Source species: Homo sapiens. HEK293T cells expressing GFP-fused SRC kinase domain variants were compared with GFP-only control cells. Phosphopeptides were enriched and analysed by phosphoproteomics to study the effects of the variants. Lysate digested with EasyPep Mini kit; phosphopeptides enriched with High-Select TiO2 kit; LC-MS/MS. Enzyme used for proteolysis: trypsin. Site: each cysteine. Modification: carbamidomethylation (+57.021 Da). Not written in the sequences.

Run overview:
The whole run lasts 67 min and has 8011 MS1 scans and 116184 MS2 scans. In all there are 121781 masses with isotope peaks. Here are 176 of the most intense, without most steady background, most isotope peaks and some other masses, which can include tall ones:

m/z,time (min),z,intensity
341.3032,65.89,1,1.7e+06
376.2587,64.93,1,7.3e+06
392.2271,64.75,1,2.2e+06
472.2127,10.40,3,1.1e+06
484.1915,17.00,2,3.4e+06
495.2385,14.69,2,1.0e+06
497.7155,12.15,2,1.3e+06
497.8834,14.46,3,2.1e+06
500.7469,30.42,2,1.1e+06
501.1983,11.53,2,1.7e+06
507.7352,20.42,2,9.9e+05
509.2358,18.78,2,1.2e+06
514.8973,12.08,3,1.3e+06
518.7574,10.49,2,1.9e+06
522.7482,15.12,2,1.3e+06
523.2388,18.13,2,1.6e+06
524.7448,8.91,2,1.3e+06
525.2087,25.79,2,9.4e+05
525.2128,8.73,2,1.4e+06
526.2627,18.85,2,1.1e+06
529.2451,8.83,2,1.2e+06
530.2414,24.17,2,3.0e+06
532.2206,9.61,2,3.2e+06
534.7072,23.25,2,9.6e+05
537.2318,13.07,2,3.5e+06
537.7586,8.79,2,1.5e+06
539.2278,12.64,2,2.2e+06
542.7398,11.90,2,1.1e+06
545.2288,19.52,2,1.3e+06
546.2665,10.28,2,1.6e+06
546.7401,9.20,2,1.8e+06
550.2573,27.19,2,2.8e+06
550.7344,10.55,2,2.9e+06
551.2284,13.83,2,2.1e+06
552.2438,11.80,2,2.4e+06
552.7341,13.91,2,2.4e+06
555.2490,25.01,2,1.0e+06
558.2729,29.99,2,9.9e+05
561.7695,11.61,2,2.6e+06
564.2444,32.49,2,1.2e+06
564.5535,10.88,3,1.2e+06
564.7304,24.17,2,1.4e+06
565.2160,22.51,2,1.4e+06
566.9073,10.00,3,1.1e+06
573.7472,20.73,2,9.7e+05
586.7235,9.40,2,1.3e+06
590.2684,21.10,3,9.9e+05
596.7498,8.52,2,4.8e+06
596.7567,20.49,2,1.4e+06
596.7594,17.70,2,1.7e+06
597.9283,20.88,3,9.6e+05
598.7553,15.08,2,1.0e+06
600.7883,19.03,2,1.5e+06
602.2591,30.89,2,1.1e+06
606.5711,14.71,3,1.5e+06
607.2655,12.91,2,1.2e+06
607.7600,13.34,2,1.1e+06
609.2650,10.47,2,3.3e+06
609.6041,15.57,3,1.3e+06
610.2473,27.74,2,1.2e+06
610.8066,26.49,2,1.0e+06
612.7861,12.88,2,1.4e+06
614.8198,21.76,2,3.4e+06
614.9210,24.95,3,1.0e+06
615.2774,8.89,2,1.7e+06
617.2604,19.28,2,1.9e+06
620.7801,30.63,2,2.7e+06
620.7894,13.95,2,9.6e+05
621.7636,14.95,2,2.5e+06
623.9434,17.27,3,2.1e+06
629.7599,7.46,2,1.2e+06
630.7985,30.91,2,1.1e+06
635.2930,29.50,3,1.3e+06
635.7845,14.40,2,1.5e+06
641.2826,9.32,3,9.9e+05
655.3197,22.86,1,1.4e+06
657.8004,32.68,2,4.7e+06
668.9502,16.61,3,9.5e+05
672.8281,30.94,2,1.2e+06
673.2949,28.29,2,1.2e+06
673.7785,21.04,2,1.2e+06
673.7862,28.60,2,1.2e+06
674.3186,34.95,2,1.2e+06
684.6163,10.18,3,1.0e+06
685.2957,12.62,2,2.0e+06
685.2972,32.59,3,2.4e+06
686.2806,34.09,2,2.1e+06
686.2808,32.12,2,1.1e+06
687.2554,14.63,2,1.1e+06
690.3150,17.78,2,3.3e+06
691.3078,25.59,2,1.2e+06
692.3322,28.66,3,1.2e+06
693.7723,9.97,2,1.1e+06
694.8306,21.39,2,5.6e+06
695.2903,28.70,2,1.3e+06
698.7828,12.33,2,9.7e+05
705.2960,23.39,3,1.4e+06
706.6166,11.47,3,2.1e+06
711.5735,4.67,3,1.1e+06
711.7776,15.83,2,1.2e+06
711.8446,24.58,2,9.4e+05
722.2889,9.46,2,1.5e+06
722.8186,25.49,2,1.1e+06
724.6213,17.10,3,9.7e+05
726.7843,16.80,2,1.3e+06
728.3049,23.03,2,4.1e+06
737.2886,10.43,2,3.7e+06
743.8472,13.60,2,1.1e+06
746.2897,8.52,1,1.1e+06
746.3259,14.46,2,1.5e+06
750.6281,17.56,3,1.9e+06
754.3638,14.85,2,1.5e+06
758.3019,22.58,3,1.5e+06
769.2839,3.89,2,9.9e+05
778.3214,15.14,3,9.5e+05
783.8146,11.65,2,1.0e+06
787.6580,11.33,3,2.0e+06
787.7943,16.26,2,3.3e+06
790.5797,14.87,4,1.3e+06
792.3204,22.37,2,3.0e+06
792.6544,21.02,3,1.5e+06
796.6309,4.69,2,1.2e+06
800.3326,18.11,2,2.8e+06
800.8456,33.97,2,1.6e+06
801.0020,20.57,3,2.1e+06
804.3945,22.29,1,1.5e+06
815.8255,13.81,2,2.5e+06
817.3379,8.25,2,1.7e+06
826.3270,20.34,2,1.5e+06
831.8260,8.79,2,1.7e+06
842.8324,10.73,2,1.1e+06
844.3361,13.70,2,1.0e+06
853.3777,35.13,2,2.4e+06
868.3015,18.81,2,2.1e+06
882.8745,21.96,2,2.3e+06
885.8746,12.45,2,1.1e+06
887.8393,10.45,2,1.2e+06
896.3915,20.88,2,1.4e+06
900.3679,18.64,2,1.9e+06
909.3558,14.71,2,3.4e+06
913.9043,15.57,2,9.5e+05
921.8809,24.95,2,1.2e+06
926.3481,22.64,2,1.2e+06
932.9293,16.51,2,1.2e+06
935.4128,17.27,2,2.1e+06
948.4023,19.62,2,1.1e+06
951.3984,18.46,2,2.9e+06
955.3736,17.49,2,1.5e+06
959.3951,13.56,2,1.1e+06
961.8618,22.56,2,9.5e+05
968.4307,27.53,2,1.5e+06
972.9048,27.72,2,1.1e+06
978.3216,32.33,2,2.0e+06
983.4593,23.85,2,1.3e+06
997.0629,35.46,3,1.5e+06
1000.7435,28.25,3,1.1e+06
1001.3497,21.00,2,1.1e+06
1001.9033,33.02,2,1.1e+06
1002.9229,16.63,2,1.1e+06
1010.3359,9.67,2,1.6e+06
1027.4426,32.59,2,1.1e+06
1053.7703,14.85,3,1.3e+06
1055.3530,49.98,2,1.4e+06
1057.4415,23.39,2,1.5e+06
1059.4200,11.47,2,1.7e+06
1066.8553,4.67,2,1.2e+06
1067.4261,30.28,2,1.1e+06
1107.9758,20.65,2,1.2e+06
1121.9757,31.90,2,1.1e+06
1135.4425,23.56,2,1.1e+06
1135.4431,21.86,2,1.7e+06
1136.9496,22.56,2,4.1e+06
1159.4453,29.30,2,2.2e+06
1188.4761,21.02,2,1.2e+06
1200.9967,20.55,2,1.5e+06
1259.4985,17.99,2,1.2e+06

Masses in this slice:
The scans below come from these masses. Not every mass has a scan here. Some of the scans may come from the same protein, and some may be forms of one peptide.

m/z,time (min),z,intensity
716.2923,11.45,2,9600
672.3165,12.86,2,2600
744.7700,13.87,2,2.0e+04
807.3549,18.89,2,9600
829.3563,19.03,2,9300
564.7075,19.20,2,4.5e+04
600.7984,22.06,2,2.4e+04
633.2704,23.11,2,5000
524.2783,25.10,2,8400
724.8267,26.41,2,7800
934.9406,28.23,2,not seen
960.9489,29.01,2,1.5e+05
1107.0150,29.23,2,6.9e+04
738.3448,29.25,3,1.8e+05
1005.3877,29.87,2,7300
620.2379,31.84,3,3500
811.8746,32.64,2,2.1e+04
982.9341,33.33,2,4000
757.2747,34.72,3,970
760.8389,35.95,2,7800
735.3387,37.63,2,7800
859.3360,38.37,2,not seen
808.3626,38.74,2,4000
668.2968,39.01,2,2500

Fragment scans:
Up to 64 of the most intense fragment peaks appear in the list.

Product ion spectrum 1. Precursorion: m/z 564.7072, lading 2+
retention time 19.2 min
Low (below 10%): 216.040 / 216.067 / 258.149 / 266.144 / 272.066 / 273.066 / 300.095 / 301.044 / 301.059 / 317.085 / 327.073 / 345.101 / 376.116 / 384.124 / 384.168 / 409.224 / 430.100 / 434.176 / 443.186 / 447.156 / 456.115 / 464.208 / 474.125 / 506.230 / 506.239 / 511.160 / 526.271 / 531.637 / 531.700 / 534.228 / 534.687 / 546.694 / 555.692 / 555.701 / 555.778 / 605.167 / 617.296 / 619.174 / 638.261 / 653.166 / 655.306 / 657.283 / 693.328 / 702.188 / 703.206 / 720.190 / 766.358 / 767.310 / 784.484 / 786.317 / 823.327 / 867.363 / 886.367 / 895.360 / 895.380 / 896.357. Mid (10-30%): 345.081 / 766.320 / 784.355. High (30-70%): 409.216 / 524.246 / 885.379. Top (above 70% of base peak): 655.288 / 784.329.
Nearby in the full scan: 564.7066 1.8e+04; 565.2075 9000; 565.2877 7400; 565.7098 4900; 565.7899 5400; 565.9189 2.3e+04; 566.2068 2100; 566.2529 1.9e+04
Matches:
1. Y[+79.9663]TEMDYAR	secure
Protein: mRNA turnover protein 4 homolog (MRTO4, Q9UKD2)
What each peak is: y6 (784.329), y5 (655.288), y4 (524.246), y3 (409.216), y7 (885.379), y6-H2O (766.320), b2 (345.081), b2-H2O (327.073), a1 (216.040), b3 (474.125), a2 (317.085), p-H2O^2 (555.701), y6-NH3 (767.310), b5-H2O (702.188), b5 (720.190), y7-H2O (867.363), b3-H2O (456.115), y4-H2O (506.239), int(EMD) (376.116), y5-NH3 (638.261), y7^2 (443.186), b4 (605.167)

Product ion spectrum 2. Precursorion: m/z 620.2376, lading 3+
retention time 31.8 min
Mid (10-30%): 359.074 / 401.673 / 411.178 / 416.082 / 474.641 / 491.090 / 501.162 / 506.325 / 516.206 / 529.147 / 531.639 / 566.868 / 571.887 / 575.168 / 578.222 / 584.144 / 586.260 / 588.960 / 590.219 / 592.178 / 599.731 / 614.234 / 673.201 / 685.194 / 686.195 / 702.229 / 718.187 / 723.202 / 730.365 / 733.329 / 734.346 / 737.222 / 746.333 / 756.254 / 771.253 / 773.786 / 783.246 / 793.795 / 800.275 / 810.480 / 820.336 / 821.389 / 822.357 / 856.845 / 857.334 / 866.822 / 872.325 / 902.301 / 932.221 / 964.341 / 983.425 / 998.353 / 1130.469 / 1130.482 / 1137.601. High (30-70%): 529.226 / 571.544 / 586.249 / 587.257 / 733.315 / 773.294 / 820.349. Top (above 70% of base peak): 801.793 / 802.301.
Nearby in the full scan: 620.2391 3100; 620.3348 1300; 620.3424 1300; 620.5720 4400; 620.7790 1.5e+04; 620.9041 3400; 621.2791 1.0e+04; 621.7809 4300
Matches:
1. GAQGGDY[+79.9663]FYSFGGCHR	secure
Protein: Sulfiredoxin-1 (SRXN1, Q9BYN0)
What each peak is: y13^2+i (802.301), y13^2 (801.793), y5 (586.249), y4 (529.226), y6 (733.315), y12^2 (773.294), y7 (820.349), p-H2O^3 (614.234), int(GDY[+79.9663]) (416.082), y7-H2O^2 (401.673), y8 (983.425), y9 (1130.482)

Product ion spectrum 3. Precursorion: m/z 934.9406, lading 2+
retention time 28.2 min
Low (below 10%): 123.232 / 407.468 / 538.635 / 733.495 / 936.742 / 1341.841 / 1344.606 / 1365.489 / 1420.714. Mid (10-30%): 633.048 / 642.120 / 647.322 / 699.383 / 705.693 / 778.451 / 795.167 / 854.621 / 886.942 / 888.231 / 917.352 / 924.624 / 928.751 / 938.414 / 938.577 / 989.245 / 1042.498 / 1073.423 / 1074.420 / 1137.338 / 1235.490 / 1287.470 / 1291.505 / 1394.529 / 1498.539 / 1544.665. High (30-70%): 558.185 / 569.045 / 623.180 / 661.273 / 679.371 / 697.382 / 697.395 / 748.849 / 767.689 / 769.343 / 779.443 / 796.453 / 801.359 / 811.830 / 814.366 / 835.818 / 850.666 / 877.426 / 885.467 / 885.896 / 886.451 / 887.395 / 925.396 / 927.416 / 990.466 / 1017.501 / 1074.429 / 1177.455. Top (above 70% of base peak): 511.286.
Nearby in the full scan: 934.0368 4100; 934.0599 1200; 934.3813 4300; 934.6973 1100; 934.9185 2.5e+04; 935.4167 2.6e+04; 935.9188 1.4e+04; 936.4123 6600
Matches:
1. APVGSVVSVPSQSSASS[+79.9663]DK	outside chance
2. APVGSVVSVPSQSSAS[+79.9663]SDK	outside chance
3. APVGSVVSVPSQSS[+79.9663]ASSDK	outside chance
4. APVGSVVSVPSQS[+79.9663]SASSDK	outside chance
Localization is not certain.
Protein: Arf-GAP domain and FG repeat-containing protein 1 (AGFG1, P52594)
What each peak is, taking the likeliest candidate: b6 (511.286), b8-H2O (679.371), y16^2 (801.359), b9 (796.453), b8 (697.382), y10+i (1074.429), y10 (1073.423), y10+i (1074.420), y15 (1544.665), b9-H2O (778.451)

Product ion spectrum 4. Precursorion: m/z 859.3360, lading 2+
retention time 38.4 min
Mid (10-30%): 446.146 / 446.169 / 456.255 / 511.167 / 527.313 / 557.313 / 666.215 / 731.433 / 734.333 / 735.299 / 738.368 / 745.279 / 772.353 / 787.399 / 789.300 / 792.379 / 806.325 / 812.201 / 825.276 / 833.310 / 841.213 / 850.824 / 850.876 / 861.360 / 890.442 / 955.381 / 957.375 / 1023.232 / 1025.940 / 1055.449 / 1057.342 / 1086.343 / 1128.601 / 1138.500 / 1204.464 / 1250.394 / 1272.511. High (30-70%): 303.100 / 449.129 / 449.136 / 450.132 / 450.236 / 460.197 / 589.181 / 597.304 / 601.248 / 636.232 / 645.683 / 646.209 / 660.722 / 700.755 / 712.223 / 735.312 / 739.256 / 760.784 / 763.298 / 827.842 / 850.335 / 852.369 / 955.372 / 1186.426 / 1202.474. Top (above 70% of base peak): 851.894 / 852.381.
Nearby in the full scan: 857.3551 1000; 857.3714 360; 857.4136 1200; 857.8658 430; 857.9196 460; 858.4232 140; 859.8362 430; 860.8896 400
Matches:
1. SQDDAM[+15.9949]VDY[+79.9663]FFQR	probable
Protein: Pumilio homolog 1 (PUM1, Q14671)
What each peak is: y6 (955.372), b6-H2O (646.209), b7 (763.298), y4 (597.304), p-H2O^2 (850.335), y8^2 (601.248), a7 (735.299), p-NH3^2 (850.824), b4 (446.146), b7-H2O (745.279), y9 (1272.511), b10-H2O (1250.394)

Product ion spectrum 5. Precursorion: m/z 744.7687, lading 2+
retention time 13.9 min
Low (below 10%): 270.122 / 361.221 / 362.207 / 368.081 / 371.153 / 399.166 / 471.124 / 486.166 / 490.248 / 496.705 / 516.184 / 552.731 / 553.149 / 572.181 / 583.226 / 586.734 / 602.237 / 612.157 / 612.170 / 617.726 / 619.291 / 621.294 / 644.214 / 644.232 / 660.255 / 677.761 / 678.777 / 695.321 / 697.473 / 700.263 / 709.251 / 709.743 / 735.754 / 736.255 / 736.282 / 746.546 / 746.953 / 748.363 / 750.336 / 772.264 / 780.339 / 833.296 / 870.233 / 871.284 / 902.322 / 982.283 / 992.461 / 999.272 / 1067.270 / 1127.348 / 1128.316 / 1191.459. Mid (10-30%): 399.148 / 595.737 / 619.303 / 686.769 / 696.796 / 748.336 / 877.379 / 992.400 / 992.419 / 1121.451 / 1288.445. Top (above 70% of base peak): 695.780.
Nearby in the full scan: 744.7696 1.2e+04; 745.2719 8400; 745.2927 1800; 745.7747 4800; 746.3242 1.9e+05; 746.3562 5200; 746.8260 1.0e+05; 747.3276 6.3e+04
Matches: unassigned

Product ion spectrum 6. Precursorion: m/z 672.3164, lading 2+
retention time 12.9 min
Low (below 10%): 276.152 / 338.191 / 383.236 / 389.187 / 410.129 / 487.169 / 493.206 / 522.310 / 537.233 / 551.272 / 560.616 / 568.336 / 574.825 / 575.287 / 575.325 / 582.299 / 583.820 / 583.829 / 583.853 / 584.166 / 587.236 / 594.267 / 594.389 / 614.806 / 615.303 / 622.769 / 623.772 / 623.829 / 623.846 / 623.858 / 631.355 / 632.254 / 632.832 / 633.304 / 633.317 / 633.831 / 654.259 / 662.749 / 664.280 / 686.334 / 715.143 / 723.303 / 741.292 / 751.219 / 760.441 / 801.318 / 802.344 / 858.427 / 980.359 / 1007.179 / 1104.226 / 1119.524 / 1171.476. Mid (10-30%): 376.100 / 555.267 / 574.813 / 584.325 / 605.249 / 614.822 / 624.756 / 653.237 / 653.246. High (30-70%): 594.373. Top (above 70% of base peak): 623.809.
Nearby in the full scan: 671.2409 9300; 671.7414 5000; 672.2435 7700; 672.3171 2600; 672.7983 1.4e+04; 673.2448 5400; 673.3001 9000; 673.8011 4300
Matches:
1. KSS[+79.9663]ENNGTLVSK	outside chance
2. KS[+79.9663]SENNGTLVSK	outside chance
3. KSSENNGTLVS[+79.9663]K	outside chance
4. KSSENNGT[+79.9663]LVSK	outside chance
Localization is not certain.
Protein: Lysine-specific demethylase 3A (KDM3A, Q9Y4C1), if the peptide is right
What each peak is, taking the likeliest candidate: no ion series assigned

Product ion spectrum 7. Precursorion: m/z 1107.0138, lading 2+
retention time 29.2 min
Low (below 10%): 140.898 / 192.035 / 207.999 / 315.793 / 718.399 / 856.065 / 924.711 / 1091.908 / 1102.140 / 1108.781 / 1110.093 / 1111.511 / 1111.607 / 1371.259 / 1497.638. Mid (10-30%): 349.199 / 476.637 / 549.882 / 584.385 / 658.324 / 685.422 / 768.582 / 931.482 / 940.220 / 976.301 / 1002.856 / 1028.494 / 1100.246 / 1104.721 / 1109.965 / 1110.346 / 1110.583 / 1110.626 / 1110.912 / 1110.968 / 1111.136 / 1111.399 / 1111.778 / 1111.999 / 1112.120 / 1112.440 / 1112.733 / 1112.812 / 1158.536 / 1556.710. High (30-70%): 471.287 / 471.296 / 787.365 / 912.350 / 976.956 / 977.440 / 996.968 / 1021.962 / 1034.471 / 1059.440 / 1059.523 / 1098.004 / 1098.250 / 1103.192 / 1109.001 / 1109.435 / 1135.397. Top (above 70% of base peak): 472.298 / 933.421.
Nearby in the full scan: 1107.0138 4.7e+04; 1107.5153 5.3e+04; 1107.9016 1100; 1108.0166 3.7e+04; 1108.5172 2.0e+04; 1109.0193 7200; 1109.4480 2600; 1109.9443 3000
Matches:
1. GYKPPDEGPSEY[+79.9663]QTIPLNK	probable
2. GYKPPDEGPS[+79.9663]EYQTIPLNK	outside chance
Localization is not certain.
Protein: COP9 signalosome complex subunit 5 (COPS5, Q92905)
What each peak is, taking the likeliest candidate: b17^2 (976.956), y4 (471.296), y17^2 (996.968), b7 (787.365), p-H2O^2 (1098.004), y6 (685.422), y5 (584.385), b6 (658.324), b10 (1028.494)

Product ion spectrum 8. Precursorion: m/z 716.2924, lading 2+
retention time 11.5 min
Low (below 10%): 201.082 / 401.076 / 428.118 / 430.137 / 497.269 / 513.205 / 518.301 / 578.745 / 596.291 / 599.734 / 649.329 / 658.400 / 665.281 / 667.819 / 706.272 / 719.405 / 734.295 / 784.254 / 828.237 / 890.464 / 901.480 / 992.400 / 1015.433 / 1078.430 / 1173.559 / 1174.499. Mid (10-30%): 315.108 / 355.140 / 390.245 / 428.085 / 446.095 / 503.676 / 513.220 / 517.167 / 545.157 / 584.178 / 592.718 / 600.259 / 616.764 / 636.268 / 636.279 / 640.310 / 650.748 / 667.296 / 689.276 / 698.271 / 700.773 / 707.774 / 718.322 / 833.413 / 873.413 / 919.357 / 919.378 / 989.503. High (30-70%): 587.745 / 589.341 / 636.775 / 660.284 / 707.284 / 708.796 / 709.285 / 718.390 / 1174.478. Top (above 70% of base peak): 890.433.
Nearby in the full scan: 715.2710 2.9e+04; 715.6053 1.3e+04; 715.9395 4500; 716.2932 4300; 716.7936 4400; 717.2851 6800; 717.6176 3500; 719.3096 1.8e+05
Matches:
1. CPPSAGQTY[+79.9663]SQR	uncertain
2. CPPSAGQTYS[+79.9663]QR	outside chance
3. CPPSAGQT[+79.9663]YSQR	outside chance
Localization is not certain.
Protein: Sacsin (SACS, Q9NZJ4)
What each peak is, taking the likeliest candidate: y10^2 (587.745), p-H2O^2 (707.284), y11^2 (636.279), p-NH3^2 (707.774), y7 (919.357), b3 (355.140), p-H3PO4^2 (667.296), b5 (513.220), y5 (734.295), y10-H2O^2 (578.745), y10 (1174.499)

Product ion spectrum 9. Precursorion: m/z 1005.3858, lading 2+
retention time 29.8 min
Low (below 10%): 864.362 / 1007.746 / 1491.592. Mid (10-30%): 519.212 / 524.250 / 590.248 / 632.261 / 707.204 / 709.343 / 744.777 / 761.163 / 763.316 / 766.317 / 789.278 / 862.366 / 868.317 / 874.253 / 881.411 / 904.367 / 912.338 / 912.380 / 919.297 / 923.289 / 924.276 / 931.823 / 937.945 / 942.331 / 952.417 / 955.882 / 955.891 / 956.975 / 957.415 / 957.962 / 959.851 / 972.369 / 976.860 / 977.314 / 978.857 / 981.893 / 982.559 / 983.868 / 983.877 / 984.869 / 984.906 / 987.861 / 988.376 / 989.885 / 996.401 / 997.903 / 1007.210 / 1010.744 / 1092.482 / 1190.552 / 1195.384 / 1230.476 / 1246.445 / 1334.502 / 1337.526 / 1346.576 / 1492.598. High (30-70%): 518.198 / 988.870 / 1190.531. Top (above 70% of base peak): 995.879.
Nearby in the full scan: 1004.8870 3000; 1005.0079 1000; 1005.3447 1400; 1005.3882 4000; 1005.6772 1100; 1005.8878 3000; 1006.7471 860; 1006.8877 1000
Matches:
1. [-17.0265]-QQWYLCCDT[+79.9663]QM[+15.9949]ELR	outside chance
Protein: Arf-GAP with Rho-GAP domain, ANK repeat and PH domain-containing protein 1 (ARAP1, Q96P48), if the peptide is right
What each peak is: b6 (862.366), y7 (988.376)

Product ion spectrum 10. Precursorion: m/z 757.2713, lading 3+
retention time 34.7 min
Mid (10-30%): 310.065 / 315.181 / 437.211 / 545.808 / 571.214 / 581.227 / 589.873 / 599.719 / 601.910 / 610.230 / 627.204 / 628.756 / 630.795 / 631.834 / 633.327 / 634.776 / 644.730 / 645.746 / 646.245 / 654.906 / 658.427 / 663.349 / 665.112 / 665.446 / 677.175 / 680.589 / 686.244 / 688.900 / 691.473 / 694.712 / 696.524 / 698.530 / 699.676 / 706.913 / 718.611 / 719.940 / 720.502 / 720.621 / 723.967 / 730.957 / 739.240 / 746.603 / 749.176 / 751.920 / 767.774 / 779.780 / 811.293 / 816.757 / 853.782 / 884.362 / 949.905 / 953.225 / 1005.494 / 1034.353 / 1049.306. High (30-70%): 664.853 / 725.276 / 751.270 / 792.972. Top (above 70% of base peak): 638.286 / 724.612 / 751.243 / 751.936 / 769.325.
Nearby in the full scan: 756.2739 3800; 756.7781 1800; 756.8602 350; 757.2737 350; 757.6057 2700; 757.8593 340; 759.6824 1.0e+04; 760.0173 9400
Matches:
1. WKDWEDDS[+79.9663]DEDMSNFDR	favoured
Protein: Prostaglandin E synthase 3 (PTGES3, Q15185), if the peptide is right
What each peak is: y5 (638.286), b11^2 (751.243), y6 (769.325), p-H3PO4^3 (724.612), p-H2O^3 (751.270), b12-H3PO4^2 (767.774), y3 (437.211), y7 (884.362), b12^2 (816.757), b10-H3PO4^2 (644.730), b13-H3PO4^2 (811.293), b2 (315.181)

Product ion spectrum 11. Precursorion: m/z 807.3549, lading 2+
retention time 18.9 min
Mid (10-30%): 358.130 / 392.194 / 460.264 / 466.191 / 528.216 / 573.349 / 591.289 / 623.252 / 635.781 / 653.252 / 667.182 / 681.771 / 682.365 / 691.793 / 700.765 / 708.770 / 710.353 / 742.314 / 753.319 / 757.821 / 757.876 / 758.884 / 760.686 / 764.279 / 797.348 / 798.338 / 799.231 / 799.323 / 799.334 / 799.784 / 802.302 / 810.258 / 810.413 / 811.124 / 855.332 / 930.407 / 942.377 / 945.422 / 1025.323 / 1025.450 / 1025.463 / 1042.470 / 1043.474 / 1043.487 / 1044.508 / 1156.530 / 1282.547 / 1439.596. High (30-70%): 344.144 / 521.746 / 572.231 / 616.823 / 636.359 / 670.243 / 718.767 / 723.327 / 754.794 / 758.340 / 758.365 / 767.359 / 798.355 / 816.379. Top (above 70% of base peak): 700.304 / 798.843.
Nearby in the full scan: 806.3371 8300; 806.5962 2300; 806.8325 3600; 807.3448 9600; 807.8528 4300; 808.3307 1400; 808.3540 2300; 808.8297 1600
Matches:
1. VDENNPEY[+79.9663]LRER	secure
Protein: Alpha-adducin (ADD1, P35611)
What each peak is: p-NH3^2 (798.843), y10^2 (700.304), y5 (816.379), p-H3PO4^2 (758.365), y7^2 (521.746), b3 (344.144), y5-H2O (798.355), b5 (572.231), y3 (460.264), y5-NH3 (799.334), y11^2 (757.821), b7 (798.338), y10-NH3^2 (691.793), y7+i (1043.474), y9^2 (635.781), b11 (1439.596), y7 (1042.470), y7-NH3 (1025.450), y6 (945.422), y4 (573.349), y8 (1156.530)

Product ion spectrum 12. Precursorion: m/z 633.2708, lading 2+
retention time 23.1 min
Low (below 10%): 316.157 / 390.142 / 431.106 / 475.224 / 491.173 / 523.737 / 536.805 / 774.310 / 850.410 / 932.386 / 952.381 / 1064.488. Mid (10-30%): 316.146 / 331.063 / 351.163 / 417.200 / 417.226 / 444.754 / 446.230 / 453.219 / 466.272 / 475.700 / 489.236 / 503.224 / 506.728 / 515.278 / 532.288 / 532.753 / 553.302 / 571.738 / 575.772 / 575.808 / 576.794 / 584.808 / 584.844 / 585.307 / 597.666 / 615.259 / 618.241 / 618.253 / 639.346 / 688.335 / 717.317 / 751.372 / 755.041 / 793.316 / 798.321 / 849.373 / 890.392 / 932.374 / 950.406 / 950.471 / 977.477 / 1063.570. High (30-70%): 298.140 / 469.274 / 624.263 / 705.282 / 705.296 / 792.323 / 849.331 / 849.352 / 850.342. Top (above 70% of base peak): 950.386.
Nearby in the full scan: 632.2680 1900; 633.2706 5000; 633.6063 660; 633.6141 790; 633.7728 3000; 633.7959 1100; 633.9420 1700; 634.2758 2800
Matches:
1. DSLTGSSDLY[+79.9663]K	secure
Protein: Pumilio homolog 1 (PUM1, Q14671)
What each peak is: y8 (950.386), y7 (849.331), p-H2O^2 (624.263), y5 (705.282), b3-H2O (298.140), y6 (792.323), b4 (417.200), y4 (618.253), y8^2 (475.700), y8-H2O (932.374), b3 (316.146), y3 (503.224), y2 (390.142), y6-H2O (774.310)

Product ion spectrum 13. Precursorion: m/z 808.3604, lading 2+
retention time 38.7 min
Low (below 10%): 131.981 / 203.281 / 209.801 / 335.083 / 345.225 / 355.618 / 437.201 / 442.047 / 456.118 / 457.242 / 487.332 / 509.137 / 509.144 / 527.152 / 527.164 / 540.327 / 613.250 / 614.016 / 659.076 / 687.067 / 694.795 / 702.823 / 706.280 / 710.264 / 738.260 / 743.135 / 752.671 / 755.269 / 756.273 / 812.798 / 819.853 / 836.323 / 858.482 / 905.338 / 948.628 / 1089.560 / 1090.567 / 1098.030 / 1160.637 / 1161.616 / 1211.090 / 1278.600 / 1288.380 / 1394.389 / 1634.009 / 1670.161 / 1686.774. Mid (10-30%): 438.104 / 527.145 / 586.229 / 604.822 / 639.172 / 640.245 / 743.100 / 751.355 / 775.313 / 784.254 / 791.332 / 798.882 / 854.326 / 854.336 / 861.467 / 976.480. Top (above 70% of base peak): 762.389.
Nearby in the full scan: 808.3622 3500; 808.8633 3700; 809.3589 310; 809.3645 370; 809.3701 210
Matches:
1. DPY[+79.9663]ALDVPNTAFGR	probable
Protein: Melanoma inhibitory activity protein 2 (MIA2, Q96PC5)
What each peak is: y7 (762.389), b7 (854.336), b3-H2O (438.104), y9 (976.480), b5 (640.245), y8 (861.467), b4-H2O (509.144), b7-H2O (836.323), b3 (456.118), b6 (755.269), y10+i (1090.567), y10 (1089.560), b4 (527.152)

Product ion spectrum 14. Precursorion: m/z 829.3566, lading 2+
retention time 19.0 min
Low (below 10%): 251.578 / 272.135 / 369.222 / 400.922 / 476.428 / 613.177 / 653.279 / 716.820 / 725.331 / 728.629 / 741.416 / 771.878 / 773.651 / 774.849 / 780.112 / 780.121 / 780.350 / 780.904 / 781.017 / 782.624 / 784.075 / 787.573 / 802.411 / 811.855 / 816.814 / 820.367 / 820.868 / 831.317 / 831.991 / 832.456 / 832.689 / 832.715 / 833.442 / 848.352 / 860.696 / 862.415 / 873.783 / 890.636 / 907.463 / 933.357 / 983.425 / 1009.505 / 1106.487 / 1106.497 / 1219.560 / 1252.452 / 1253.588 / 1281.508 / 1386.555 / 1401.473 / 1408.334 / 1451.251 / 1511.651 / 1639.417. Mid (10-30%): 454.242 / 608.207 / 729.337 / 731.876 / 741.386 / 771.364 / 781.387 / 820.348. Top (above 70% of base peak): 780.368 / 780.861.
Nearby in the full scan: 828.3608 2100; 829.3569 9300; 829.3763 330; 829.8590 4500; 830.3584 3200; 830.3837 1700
Matches:
1. RDS[+79.9663]LTGSS[+79.9663]DLYKR	favoured
2. RDS[+79.9663]LTGS[+79.9663]SDLYKR	outside chance
3. RDS[+79.9663]LTGSSDLY[+79.9663]KR	outside chance
Localization is not certain.
Protein: Pumilio homolog 1 (PUM1, Q14671)
What each peak is, taking the likeliest candidate: p-H3PO4^2 (780.368), p-H2O^2 (820.348), b4-H3PO4 (454.242), y8-H3PO4 (907.463), y9 (1106.487), b2 (272.135), y10 (1219.560), y11 (1386.555)

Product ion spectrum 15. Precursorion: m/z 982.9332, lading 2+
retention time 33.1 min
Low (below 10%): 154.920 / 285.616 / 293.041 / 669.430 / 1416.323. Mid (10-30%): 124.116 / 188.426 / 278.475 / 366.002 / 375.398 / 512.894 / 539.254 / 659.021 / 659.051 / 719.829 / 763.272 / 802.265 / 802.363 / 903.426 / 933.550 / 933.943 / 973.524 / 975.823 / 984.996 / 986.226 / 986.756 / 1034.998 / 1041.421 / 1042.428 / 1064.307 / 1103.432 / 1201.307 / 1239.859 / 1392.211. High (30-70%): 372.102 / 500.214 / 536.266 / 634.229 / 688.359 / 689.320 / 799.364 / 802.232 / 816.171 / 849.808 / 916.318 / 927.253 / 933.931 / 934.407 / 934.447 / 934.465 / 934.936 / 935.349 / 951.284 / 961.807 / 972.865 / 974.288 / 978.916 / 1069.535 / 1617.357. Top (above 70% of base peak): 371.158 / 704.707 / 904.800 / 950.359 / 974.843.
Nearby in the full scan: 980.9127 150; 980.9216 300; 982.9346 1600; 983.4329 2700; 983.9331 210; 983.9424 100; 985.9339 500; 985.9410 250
Matches:
1. APSDTGSLS[+79.9663]PPWDQDRR	uncertain
2. APSDTGS[+79.9663]LSPPWDQDRR	outside chance
Localization is not certain.
Protein: Melanoma inhibitory activity protein 2 (MIA2, Q96PC5), if the peptide is right
What each peak is, taking the likeliest candidate: b4 (371.158), y5 (689.320), p-H3PO4^2+i (934.447), y8 (1069.535), p-H3PO4^2 (933.943)

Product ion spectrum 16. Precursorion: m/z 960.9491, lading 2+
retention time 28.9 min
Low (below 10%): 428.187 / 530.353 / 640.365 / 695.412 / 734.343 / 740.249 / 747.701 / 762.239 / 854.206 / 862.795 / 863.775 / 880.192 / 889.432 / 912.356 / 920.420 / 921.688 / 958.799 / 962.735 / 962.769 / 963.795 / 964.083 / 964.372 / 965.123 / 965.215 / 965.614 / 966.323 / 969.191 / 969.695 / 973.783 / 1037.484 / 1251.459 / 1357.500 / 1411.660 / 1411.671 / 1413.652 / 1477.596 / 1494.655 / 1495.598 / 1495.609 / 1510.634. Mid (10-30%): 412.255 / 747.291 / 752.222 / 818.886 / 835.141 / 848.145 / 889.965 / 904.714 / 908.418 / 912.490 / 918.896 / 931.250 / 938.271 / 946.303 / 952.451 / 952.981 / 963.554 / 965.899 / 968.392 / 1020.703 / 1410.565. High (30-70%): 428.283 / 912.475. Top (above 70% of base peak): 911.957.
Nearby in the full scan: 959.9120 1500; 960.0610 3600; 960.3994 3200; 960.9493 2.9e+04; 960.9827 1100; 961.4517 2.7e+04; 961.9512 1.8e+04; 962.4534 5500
Matches: none found

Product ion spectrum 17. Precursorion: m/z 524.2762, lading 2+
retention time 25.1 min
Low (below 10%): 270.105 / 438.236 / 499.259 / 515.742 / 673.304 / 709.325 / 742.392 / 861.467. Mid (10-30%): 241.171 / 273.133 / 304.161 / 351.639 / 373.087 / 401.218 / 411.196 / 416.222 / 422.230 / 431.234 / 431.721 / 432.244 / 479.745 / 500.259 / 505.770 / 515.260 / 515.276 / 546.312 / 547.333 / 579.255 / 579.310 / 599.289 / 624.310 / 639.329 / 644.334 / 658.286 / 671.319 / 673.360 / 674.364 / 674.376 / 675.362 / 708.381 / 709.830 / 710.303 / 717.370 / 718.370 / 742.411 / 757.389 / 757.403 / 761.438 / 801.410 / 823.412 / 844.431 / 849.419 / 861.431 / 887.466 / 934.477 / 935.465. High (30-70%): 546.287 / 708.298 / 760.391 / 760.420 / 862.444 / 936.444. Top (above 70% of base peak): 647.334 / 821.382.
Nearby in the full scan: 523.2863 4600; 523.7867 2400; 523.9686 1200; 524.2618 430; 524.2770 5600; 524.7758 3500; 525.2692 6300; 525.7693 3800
Matches:
1. ADTLTLEER	favoured
Protein: Septin-9 (SEPTIN9, Q9UHD8), if the peptide is right
What each peak is: y5 (647.334), y4 (546.287), y6 (760.420), y8-H2O^2 (479.745), y7-H2O^2 (422.230), y7^2 (431.234), p-H2O^2 (515.260), y7-NH3 (844.431), y2 (304.161), y6-H2O (742.411), b3-H2O (270.105), y7 (861.467)

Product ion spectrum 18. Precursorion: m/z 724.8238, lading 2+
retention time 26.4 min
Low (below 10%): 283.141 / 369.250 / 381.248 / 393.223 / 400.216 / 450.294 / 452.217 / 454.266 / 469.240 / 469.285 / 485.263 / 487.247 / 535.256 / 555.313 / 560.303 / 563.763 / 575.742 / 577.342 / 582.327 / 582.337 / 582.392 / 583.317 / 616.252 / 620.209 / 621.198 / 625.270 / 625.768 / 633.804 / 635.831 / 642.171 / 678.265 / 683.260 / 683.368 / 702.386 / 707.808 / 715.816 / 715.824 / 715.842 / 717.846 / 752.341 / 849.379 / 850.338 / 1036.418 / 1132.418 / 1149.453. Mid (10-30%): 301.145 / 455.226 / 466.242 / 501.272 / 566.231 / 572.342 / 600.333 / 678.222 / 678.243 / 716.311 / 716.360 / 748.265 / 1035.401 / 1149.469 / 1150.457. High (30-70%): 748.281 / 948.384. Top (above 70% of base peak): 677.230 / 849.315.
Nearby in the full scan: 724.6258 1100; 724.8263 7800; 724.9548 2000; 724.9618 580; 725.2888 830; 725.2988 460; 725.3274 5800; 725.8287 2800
Matches:
1. LSVNSVTAGDY[+79.9663]SR	secure
Protein: Translin (TSN, Q15631)
What each peak is: y7 (849.315), y5 (677.230), y8 (948.384), b5 (501.272), p-NH3^2 (716.311), a6 (572.342), b6 (600.333), y9 (1035.401), y6 (748.265), y10-H2O^2 (566.231), p-H2O^2 (715.816), y4 (620.209), int(VNSV) (400.216), y10-NH3 (1132.418), b7-H2O (683.368), y11-NH3^2 (616.252), y10 (1149.453), b6-H2O (582.327), b6-NH3 (583.317)

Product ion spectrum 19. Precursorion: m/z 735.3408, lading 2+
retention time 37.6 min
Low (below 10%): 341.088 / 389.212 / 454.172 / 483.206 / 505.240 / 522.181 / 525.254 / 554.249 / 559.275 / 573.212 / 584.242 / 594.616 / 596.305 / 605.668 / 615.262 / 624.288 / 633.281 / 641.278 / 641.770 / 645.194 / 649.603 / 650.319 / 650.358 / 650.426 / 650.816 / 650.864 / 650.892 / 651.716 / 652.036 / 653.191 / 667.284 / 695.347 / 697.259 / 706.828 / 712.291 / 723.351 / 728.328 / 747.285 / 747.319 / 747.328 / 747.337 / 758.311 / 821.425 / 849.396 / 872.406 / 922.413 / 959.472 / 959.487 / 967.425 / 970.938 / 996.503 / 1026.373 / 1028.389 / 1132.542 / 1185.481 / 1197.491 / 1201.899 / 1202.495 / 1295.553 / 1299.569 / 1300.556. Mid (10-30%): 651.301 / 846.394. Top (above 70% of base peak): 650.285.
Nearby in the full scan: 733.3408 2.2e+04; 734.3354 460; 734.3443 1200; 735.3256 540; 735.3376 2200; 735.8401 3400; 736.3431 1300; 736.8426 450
Matches:
1. GLPY[+79.9663]LVNEDDVR	secure
Protein: RNA-binding protein 12B (RBM12B, Q8IXT5)
What each peak is: y10^2 (650.285), y7 (846.394), y6 (747.328), y5 (633.281), int(PY[+79.9663]) (341.088), b5 (624.288), y11^2 (706.828), int(LPY[+79.9663]) (454.172), y10-NH3^2 (641.770), y8 (959.472), y10 (1299.569), y9-NH3 (1185.481), b6 (723.351), y5-H2O (615.262), b11 (1295.553), y10-H2O^2 (641.278), int(PY[+79.9663]LVN) (667.284), y9 (1202.495), y3 (389.212)

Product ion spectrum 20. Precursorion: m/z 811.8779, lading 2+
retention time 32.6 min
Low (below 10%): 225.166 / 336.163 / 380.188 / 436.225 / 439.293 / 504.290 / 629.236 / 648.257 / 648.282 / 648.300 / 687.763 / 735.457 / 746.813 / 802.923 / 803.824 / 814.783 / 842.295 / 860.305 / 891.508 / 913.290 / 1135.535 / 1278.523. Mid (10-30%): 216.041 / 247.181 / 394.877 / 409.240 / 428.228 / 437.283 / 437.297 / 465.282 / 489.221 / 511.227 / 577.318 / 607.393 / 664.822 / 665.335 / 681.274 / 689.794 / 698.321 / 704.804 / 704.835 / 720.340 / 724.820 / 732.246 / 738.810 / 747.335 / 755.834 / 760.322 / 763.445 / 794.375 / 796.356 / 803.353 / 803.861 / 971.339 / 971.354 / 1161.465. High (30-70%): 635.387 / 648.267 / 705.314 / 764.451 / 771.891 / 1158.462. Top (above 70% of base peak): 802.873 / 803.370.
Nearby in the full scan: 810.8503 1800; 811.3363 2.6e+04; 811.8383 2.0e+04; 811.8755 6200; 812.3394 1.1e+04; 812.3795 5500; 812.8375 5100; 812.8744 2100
Matches:
1. LTLHGLQQY[+79.9663]Y[+79.9663]VK	secure
Protein: Spliceosome RNA helicase DDX39B (DDX39B, Q13838) (or a close relative)
What each peak is: p-H2O^2+i (803.370), p-H2O^2 (802.873), y8 (1158.462), y9^2 (648.267), b6 (635.387), a6 (607.393), b4 (465.282), b7 (763.445), y6-NH3 (971.339), p-NH3^2+i (803.861), a4 (437.283), b11^2 (738.810), y4 (732.246), Imm-Y(ph) (216.041), y10^2 (704.804), p-NH3^2 (803.353), y5 (860.305), b8 (891.508), b5-H2O (504.290), y11-NH3^2 (746.813)

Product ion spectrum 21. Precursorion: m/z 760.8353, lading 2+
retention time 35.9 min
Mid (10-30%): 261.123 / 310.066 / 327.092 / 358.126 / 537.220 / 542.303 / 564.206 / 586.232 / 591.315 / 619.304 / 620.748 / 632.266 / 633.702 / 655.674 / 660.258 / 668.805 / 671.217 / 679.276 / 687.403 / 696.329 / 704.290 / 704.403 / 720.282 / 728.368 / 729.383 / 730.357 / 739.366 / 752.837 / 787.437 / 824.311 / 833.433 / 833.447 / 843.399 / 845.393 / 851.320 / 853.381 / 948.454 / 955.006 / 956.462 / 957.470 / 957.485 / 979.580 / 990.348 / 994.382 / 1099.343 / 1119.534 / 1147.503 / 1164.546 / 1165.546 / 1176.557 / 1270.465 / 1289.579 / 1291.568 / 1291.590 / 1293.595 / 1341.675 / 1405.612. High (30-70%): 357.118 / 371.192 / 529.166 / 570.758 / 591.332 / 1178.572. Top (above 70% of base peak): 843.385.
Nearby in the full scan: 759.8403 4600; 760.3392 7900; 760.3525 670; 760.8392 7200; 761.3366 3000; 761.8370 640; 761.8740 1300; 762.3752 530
Matches:
1. LY[+79.9663]SEDELPAEFK	probable
Protein: Cilia- and flagella-associated protein 20 (CFAP20, Q9Y6A4)
What each peak is: b2 (357.118), y7 (833.447), y6 (704.403), y8 (948.454), y10-NH3 (1147.503), y11^2 (704.290), y5 (591.315), y10 (1164.546)
Likely also present: NNDGYIDYAEFAK (2+, m/z 760.34): b5 (564.206), y6 (728.368), y7 (843.385), y9 (1119.534), y10 (1176.557), y11 (1291.590)

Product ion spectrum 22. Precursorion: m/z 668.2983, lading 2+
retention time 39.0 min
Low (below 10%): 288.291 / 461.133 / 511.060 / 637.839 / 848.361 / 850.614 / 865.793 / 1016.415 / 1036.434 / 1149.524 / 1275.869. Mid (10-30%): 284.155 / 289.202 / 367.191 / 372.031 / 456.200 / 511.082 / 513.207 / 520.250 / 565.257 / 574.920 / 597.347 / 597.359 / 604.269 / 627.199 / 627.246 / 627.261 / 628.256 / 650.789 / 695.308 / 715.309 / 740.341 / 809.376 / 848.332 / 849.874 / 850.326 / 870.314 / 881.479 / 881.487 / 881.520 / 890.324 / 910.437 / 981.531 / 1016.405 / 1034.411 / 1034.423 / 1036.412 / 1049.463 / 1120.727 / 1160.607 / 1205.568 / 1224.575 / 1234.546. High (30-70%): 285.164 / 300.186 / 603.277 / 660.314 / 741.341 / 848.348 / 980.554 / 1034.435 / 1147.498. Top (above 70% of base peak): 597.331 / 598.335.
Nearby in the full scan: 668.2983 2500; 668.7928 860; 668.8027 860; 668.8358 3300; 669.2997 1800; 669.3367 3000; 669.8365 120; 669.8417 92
Matches:
1. TSIWDETLY[+79.9663]K	secure
Protein: Ras-related GTP-binding protein A (RRAGA, Q7L523) (or a close relative)
What each peak is: y6 (848.348), y8 (1147.498), b5 (603.277), b3-H2O (284.155), y5-H2O (715.309), y7 (1034.423), y8-H2O^2 (565.257), y9 (1234.546), y4 (604.269), y7-H2O (1016.415)

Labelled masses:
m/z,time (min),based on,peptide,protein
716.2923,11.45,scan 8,CPPSAGQTY[+79.9663]SQR (site uncertain),SACS
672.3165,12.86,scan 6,KSS[+79.9663]ENNGTLVSK (only a guess),"KDM3A, if the peptide is right"
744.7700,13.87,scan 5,unknown,-
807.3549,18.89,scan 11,VDENNPEY[+79.9663]LRER,ADD1
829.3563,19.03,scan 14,RDS[+79.9663]LTGSS[+79.9663]DLYKR (site uncertain),PUM1
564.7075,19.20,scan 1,Y[+79.9663]TEMDYAR,MRTO4
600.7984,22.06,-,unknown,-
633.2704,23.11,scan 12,DSLTGSSDLY[+79.9663]K,PUM1
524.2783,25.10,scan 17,ADTLTLEER (uncertain),"SEPTIN9, if the peptide is right"
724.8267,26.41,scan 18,LSVNSVTAGDY[+79.9663]SR,TSN
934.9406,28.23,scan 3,APVGSVVSVPSQSSASS[+79.9663]DK (site uncertain),AGFG1
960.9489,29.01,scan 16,unknown,-
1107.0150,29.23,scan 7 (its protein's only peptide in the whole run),GYKPPDEGPSEY[+79.9663]QTIPLNK (site uncertain),COPS5 (rests on one peptide)
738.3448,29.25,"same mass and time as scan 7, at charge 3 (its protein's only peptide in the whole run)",GYKPPDEGPSEY[+79.9663]QTIPLNK (site uncertain),COPS5 (rests on one peptide)
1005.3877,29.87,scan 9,[-17.0265]-QQWYLCCDT[+79.9663]QM[+15.9949]ELR (only a guess),"ARAP1, if the peptide is right"
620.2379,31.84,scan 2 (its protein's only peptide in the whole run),GAQGGDY[+79.9663]FYSFGGCHR,SRXN1 (rests on one peptide)
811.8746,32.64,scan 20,LTLHGLQQY[+79.9663]Y[+79.9663]VK,DDX39B (or a close relative)
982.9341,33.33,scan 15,APSDTGSLS[+79.9663]PPWDQDRR (only a guess),"MIA2, if the peptide is right"
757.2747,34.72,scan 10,WKDWEDDS[+79.9663]DEDMSNFDR (uncertain),"PTGES3, if the peptide is right"
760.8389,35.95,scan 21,LY[+79.9663]SEDELPAEFK,CFAP20
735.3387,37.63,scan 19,GLPY[+79.9663]LVNEDDVR,RBM12B
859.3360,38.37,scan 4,SQDDAM[+15.9949]VDY[+79.9663]FFQR,PUM1
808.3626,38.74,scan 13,DPY[+79.9663]ALDVPNTAFGR,MIA2
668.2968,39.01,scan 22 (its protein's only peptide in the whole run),TSIWDETLY[+79.9663]K,RRAGA (or a close relative) (rests on one peptide)

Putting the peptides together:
- Scans 4, 12 and 14: 3 peptides of Pumilio homolog 1 (PUM1, Q14671). These scans cover residues 75-87 and 707-719 of its 1186 residues.